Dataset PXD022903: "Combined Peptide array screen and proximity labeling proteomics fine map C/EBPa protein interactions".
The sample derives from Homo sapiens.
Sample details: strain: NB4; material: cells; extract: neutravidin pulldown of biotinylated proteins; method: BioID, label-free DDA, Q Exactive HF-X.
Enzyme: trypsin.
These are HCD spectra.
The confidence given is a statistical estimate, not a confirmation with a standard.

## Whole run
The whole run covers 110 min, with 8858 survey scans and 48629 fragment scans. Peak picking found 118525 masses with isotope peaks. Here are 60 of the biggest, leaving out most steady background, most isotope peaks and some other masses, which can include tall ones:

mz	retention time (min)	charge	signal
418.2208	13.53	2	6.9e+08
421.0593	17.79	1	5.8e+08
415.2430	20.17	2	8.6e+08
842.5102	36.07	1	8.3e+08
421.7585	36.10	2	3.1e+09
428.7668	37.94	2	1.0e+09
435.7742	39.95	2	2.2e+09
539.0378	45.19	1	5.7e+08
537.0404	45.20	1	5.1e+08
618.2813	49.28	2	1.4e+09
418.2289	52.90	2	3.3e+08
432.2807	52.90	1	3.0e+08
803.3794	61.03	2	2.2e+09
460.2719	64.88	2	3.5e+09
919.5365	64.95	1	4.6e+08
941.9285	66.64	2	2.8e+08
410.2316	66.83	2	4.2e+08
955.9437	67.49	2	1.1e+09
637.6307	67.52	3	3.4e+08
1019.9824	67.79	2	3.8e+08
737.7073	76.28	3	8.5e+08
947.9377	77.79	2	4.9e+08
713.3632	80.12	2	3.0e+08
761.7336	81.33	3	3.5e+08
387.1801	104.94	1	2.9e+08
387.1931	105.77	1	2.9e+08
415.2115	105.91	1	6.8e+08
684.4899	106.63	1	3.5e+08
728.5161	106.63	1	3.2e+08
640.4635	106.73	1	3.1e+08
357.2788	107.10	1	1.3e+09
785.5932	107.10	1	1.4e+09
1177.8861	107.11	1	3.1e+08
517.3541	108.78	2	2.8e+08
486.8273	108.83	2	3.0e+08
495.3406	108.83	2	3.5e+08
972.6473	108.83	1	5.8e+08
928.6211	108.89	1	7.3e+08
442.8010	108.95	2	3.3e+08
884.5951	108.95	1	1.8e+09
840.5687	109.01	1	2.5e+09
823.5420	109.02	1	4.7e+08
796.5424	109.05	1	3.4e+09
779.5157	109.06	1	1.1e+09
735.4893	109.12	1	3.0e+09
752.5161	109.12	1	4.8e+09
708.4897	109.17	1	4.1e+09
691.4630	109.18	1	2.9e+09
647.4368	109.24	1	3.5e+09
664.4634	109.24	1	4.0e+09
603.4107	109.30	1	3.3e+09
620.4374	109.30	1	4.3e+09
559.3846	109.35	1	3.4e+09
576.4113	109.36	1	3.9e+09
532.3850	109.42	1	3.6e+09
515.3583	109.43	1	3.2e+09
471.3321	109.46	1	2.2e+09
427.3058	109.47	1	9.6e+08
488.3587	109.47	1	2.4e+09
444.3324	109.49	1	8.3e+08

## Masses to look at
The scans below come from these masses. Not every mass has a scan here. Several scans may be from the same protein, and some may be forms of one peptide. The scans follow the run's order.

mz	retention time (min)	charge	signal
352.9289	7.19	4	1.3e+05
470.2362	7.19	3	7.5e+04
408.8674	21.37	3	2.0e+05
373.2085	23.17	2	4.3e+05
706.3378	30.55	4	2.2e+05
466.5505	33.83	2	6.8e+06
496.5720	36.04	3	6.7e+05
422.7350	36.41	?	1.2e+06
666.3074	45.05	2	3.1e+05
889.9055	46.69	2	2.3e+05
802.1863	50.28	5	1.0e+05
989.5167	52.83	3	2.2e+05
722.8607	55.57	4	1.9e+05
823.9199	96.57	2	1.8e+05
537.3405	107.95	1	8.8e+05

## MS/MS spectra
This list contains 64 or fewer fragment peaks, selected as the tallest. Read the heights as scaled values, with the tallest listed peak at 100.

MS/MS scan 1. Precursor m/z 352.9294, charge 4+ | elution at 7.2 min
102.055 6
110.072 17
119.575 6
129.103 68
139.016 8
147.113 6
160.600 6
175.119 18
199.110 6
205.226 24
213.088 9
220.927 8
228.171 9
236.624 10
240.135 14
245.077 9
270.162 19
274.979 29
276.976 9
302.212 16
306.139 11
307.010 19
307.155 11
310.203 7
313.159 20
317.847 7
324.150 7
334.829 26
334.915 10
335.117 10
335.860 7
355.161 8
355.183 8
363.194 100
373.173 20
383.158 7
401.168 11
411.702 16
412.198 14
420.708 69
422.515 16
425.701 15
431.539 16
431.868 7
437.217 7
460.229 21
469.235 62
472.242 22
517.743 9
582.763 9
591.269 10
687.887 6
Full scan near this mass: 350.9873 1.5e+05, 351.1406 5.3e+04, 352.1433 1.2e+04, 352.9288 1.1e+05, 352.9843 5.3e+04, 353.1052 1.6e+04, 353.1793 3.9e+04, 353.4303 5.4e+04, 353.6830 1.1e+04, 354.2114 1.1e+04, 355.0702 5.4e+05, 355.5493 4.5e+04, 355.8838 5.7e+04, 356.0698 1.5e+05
Suggested sequence: VKEDPDGEHARR
Assignment confidence: 0.99
Peak labels:
102.055,imm(E)
110.072,imm(H)
175.119,y(1)
213.088,int. DP
228.171,b(2)
236.624,b(4)^2
245.077,int. ED
270.162,y(4)^2
313.159,y(8)^3
355.161,int. KED-18
363.194,y(6)^2
373.173,int. KED
411.702,y(7)-18^2
412.198,b(11)^3
420.708,y(7)^2
437.217,y(11)^3
460.229,y(8)-18^2
469.235,y(8)^2
472.242,b(4)
517.743,y(9)-18^2
582.763,y(10)-17^2
591.269,y(10)^2

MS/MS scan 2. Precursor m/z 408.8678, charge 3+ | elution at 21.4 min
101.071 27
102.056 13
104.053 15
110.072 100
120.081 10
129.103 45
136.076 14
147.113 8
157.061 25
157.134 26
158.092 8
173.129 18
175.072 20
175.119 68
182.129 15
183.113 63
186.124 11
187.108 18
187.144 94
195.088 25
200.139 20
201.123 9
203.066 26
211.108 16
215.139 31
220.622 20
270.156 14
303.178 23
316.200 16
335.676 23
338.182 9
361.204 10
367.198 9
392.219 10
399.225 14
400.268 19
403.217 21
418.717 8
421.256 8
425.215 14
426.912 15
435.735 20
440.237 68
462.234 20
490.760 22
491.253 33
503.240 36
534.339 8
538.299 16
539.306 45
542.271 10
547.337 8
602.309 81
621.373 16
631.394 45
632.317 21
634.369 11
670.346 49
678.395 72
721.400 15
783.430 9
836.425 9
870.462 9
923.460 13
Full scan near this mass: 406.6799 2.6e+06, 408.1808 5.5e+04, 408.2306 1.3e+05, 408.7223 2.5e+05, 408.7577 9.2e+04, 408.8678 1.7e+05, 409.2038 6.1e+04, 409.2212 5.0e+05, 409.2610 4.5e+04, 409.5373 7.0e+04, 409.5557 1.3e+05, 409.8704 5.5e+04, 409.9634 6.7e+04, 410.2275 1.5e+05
Suggested sequence: SDVSDSSFPKR
Assignment confidence: 0.99
Peak labels:
120.081,imm(F)
158.092,y(1)-17
175.072,a(2)
175.119,y(1)
203.066,b(2)
361.204,y(6)^2
400.268,y(3)
418.717,y(7)^2
462.234,y(8)^2
547.337,y(4)
634.369,y(5)
721.400,y(6)
836.425,y(7)
923.460,y(8)

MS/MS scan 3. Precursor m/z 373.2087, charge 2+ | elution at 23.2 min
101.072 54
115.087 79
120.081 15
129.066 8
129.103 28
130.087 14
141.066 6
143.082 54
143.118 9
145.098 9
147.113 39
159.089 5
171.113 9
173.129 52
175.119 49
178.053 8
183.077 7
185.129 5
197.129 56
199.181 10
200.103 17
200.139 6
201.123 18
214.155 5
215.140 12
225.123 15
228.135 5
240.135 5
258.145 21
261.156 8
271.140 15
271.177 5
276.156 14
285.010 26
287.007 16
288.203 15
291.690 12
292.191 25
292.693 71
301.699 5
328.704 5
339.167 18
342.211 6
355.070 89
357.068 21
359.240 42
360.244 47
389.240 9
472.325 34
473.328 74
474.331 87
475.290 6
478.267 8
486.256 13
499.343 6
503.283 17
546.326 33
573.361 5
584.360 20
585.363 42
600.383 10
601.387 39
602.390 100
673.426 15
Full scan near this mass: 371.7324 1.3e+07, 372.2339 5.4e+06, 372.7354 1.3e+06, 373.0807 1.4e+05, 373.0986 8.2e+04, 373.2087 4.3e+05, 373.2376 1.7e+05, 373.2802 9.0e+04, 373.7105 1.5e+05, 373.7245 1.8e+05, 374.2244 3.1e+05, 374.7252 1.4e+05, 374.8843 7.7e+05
Suggested sequence: AAVDLEK
Assignment confidence: 0.85
Peak labels:
115.087,a(2)
129.103,y(1)-18
130.087,y(1)-17
143.082,b(2)
147.113,y(1)
214.155,a(3)
258.145,y(2)-18
276.156,y(2)
339.167,b(4)-18
389.240,y(3)
486.256,y(4)-18
Probable co-eluting peptide: AAQLAIR/2 at m/z 371.73, with y(1) 175.119, b(3) 271.140, y(2) 288.203, y(3) 359.240, y(4) 472.325, y(5) 600.383

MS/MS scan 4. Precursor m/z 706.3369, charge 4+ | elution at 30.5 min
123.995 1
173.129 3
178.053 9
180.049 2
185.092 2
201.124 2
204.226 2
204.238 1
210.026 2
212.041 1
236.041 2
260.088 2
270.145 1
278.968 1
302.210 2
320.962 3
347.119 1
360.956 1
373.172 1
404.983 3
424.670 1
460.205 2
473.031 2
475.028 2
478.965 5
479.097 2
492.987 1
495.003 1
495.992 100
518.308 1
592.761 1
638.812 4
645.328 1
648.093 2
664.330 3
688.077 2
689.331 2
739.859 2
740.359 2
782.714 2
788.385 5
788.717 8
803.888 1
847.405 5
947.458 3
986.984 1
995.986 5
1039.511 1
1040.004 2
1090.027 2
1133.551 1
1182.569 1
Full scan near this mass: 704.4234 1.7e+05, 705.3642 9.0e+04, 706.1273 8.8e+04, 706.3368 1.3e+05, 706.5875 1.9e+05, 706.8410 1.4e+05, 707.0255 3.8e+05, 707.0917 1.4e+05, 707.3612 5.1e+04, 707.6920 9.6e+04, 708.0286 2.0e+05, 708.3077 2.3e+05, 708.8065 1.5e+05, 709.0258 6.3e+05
Suggested sequence: LSSGDPSTSPSLSQTTPSKDTDDQSRK
Assignment confidence: 0.99
Peak labels:
173.129,a(2)
201.124,b(2)
260.088,int. SGD
270.145,b(3)-18
347.119,int. SSGD
373.172,int. PSTS
460.205,b(5)
518.308,y(4)
638.812,y(11)^2
664.330,y(18)^3
689.331,y(12)^2
739.859,y(13)^2
740.359,y(13)^2 13C
788.385,y(22)^3
788.717,y(22)^3 13C
803.888,y(14)^2
847.405,y(15)^2
947.458,y(17)^2
986.984,y(18)-18^2
995.986,y(18)^2
1039.511,y(19)^2
1040.004,y(19)^2 13C
1090.027,y(20)^2
1133.551,y(21)^2

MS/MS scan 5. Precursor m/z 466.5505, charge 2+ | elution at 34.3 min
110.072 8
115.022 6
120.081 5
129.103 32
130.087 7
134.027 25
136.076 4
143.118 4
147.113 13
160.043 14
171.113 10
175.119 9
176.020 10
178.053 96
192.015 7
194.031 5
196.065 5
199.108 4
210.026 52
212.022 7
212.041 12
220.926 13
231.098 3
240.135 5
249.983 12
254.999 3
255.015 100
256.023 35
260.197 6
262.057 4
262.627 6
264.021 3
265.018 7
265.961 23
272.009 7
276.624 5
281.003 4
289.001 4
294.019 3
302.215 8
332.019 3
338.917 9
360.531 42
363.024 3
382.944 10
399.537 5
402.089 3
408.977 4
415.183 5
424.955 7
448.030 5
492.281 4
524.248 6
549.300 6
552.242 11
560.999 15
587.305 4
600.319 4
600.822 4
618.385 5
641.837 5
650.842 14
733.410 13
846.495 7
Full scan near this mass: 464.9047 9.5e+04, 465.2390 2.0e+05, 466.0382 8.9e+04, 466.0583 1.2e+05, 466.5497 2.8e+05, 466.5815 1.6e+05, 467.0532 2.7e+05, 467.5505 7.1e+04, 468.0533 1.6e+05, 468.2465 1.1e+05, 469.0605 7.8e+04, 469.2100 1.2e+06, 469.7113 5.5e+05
Suggested sequence: unassigned

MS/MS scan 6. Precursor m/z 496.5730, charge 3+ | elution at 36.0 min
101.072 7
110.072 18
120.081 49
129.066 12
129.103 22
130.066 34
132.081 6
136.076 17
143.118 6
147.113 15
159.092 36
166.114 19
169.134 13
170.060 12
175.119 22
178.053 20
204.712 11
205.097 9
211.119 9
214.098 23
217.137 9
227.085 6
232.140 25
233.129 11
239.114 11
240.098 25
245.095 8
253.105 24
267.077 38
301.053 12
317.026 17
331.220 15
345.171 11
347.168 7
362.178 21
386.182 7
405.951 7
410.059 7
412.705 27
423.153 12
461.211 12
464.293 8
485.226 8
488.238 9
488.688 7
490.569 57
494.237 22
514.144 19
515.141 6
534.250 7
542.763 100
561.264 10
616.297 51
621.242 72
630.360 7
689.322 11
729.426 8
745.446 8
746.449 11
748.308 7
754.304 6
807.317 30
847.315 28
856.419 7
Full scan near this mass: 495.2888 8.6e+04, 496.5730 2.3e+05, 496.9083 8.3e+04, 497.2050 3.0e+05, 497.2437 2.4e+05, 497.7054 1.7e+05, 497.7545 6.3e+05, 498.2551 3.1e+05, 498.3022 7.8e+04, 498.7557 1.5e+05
Suggested sequence: QQFPYGASYDRR
Assignment confidence: 0.99
Peak labels:
101.072,a(1)
120.081,imm(F)
136.076,imm(Y)
166.114,y(2)^2
175.119,y(1)
239.114,b(2)-18
240.098,b(2)-17
331.220,y(2)
362.178,y(9)^3
386.182,b(3)-18
412.705,y(7)^2
485.226,y(8)-18^2
490.569,p-18^3
494.237,y(8)^2
534.250,y(9)-17^2
542.763,y(9)^2
616.297,y(10)^2
Probable co-eluting peptide: WWC[Carbamidomethyl]NDGR/2 at m/z 497.20, with y(2) 232.140, y(3) 347.168, y(4) 461.211, y(5) 621.242, y(6) 807.317

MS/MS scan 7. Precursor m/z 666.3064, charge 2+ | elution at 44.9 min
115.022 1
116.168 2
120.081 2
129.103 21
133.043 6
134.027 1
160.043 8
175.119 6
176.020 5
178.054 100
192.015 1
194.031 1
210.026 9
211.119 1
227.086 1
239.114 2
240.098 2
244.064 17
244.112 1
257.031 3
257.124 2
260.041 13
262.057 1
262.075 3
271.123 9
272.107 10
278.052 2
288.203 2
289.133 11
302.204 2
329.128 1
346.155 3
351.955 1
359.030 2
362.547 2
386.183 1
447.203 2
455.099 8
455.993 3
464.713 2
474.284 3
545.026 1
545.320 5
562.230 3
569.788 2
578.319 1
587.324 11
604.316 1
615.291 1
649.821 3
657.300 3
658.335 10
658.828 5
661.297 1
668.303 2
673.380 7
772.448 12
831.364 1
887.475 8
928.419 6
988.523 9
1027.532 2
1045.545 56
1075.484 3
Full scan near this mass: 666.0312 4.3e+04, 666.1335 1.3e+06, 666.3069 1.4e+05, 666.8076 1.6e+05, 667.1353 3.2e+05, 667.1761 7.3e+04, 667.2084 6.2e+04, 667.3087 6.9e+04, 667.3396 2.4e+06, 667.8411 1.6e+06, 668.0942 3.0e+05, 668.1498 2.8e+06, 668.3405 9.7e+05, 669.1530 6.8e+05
Suggested sequence: QQFPYGASYDR
Assignment confidence: 0.90
Peak labels:
120.081,imm(F)
175.119,y(1)
239.114,b(2)-18
240.098,b(2)-17
257.124,b(2)
386.183,b(3)-18
464.713,y(8)^2
657.300,p-18^2
668.303,y(6)
831.364,y(7)
928.419,y(8)
1075.484,y(9)

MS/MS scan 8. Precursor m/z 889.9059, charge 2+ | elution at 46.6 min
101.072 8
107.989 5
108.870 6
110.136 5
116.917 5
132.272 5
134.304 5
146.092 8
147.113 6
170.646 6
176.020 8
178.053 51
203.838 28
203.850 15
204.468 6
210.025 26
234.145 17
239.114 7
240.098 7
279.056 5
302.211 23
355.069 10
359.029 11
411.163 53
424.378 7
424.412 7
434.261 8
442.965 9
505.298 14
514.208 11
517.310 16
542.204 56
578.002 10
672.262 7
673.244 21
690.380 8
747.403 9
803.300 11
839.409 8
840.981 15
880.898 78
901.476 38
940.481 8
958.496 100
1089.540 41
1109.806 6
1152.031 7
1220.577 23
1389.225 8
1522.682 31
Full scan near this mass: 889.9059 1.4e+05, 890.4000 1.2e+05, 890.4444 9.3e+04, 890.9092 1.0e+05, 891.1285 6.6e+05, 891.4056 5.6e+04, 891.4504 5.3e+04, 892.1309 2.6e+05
Suggested sequence: QQGGGMMMGPGGGGAASLSK
Assignment confidence: 0.99
Peak labels:
101.072,a(1)
147.113,y(1)
234.145,y(2)
239.114,b(2)-18
240.098,b(2)-17
411.163,b(5)-17
434.261,y(4)
505.298,y(5)
542.204,b(6)-17
672.262,b(7)-18
673.244,b(7)-17
690.380,y(8)
747.403,y(9)
803.300,b(8)-18
880.898,p-18^2
901.476,y(11)
940.481,y(12)-18
958.496,y(12)
1089.540,y(13)
1220.577,y(14)
1522.682,y(18)

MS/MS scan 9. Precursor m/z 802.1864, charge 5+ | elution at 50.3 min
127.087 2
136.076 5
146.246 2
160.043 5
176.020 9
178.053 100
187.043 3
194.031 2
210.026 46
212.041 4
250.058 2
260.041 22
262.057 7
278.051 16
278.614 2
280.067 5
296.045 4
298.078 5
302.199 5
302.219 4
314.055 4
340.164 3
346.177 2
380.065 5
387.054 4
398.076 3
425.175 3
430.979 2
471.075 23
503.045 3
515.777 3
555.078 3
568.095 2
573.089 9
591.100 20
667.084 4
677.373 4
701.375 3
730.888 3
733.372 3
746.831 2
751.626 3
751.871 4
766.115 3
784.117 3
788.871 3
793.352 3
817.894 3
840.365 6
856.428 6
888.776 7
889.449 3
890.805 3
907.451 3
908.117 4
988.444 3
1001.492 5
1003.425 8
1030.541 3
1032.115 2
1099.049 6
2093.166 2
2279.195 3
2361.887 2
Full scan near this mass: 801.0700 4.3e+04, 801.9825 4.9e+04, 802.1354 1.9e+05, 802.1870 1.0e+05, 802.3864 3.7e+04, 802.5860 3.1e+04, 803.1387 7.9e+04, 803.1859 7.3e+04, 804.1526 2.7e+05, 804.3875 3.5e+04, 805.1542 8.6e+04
Suggested sequence: HEPYGQQYPGQGPPSGQPPYGGHQPGLYPQQPNYKR as its M+2 isotope
Assignment confidence: 0.60
Peak labels:
136.076,imm(Y)
515.777,y(8)^2
677.373,y(5)
730.888,y(12)^2
840.365,b(7)
907.451,y(25)^3
1001.492,y(28)^3
1003.425,b(8)
1030.541,y(8)
1099.049,y(19)^2

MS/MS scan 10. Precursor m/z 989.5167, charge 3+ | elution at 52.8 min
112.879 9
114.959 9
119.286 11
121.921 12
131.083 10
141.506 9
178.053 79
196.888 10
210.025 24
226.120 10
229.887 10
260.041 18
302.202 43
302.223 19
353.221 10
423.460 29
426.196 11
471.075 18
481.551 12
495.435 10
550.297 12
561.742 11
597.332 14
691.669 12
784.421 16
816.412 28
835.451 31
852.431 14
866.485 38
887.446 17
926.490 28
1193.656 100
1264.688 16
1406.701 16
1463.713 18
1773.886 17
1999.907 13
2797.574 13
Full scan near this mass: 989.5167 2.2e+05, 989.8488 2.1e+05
Suggested sequence: ALQRPSAAAPQAEN[Deamidated]GPAAAPAVAAPAATEAPK
Assignment confidence: 0.85
Other candidates: ALQRPSAAAPQ[Deamidated]AENGPAAAPAVAAPAATEAPK, probability 0.05
Peak labels under the best match:
226.120,int. GPA
426.196,int. PQAE
597.332,y(13)^2
784.421,y(8)
816.412,b(17)^2
866.485,b(9)
887.446,b(19)^2
926.490,y(10)
1193.656,y(13)
1264.688,y(14)
1406.701,b(14)
1463.713,b(15)
1773.886,b(19)

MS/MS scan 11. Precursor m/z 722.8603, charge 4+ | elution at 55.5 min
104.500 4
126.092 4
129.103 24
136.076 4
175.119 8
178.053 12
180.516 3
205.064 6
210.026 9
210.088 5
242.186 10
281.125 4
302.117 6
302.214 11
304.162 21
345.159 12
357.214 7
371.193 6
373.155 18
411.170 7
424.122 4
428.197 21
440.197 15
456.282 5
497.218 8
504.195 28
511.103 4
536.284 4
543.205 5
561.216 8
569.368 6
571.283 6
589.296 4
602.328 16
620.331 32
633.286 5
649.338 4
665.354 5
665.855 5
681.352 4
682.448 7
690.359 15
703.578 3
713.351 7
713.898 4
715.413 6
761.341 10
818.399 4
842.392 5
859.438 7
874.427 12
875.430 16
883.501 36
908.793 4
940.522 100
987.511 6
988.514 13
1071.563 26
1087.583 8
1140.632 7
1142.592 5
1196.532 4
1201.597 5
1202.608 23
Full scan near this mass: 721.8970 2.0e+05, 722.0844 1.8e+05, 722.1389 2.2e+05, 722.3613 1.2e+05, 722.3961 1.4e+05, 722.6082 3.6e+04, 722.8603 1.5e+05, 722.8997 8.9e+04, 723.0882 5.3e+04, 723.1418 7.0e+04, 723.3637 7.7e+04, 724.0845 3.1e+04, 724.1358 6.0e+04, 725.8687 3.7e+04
Suggested sequence: M[Oxidation]GLERMGANSLERMGPAMGPALGAGIER
Assignment confidence: 0.75
Other candidates: MGLERMGANSLERM[Oxidation]GPAMGPALGAGIER, probability 0.05; MGLERM[Oxidation]GANSLERMGPAMGPALGAGIER, probability 0.05
Peak labels under the best match:
175.119,y(1)
205.064,b(2)
304.162,y(2)
371.193,int. AGIE
536.284,y(11)^2
602.328,y(6)
620.331,y(13)^2
715.413,y(7)
883.501,y(9)
940.522,y(10)
1071.563,y(11)
1142.592,y(12)

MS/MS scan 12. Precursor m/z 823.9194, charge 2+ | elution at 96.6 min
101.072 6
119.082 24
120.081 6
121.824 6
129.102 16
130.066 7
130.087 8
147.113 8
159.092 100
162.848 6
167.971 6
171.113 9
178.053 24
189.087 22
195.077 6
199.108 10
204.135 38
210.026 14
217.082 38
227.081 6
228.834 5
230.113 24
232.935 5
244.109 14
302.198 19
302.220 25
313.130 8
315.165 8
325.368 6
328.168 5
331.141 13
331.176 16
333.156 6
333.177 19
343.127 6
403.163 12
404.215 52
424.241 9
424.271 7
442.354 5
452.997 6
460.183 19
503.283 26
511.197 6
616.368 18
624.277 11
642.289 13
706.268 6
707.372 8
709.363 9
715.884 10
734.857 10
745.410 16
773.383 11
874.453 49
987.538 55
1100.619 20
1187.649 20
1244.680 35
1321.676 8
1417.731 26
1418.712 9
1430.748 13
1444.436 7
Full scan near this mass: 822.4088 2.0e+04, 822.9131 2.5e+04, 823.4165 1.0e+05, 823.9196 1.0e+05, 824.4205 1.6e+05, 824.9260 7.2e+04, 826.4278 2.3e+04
Suggested sequence: SEWGSLLEELVAEGK
Assignment confidence: 0.99
Peak labels:
129.102,y(1)-18
130.087,y(1)-17
147.113,y(1)
159.092,imm(W)
171.113,int. VA
189.087,a(2)
204.135,y(2)
217.082,b(2)
244.109,int. WG
313.130,int. WGS-18
315.165,y(3)-18
331.141,int. WGS
333.177,y(3)
403.163,b(3)
404.215,y(4)
460.183,b(4)
503.283,y(5)
616.368,y(6)
642.289,b(6)-18
707.372,y(13)-17^2
715.884,y(13)^2
745.410,y(7)
773.383,b(7)
874.453,y(8)
987.538,y(9)
1100.619,y(10)
1187.649,y(11)
1244.680,y(12)
1430.748,y(13)

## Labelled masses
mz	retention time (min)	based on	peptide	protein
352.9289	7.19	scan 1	VKEDPDGEHARR	HNRNPM
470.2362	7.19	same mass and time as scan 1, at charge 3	VKEDPDGEHARR	HNRNPM
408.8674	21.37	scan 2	SDVSDSSFPKR	ARID1B
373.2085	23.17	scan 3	AAVDLEK	PFKL
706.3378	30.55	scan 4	LSSGDPSTSPSLSQTTPSKDTDDQSRK	EYA3
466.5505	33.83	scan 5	unlabelled	-
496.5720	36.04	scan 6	QQFPYGASYDRR	ARID1B
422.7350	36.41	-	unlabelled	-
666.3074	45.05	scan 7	QQFPYGASYDR	ARID1B
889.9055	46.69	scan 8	QQGGGMMMGPGGGGAASLSK	ARID1B
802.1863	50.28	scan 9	HEPYGQQYPGQGPPSGQPPYGGHQPGLYPQQPNYKR as its M+2 isotope (uncertain)	ARID1B, if the peptide is right
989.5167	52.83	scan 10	ALQRPSAAAPQAEN[Deamidated]GPAAAPAVAAPAATEAPK (site uncertain)	SART3
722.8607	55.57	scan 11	M[Oxidation]GLERMGANSLERMGPAMGPALGAGIER (site uncertain)	HNRNPM
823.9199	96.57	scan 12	SEWGSLLEELVAEGK	PFKL
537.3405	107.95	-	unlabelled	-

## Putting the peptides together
- Scans 1 and 11: 2 peptides of Heterogeneous nuclear ribonucleoprotein M (HNRNPM, P52272). These scans cover residues 144-155 and 579-606 of its 730 residues.
- Scans 2, 6, 7 and 8: 4 peptides of AT-rich interactive domain-containing protein 1B (ARID1B, Q8NFD5). These scans cover residues 456-475, 1311-1321 and 1397-1408 of its 2319 residues. Scan 9 may belong here too.
- Scans 3 and 12: 2 peptides of ATP-dependent 6-phosphofructokinase, liver type (PFKL, P17858). These scans cover residues 2-8 and 130-144 of its 780 residues.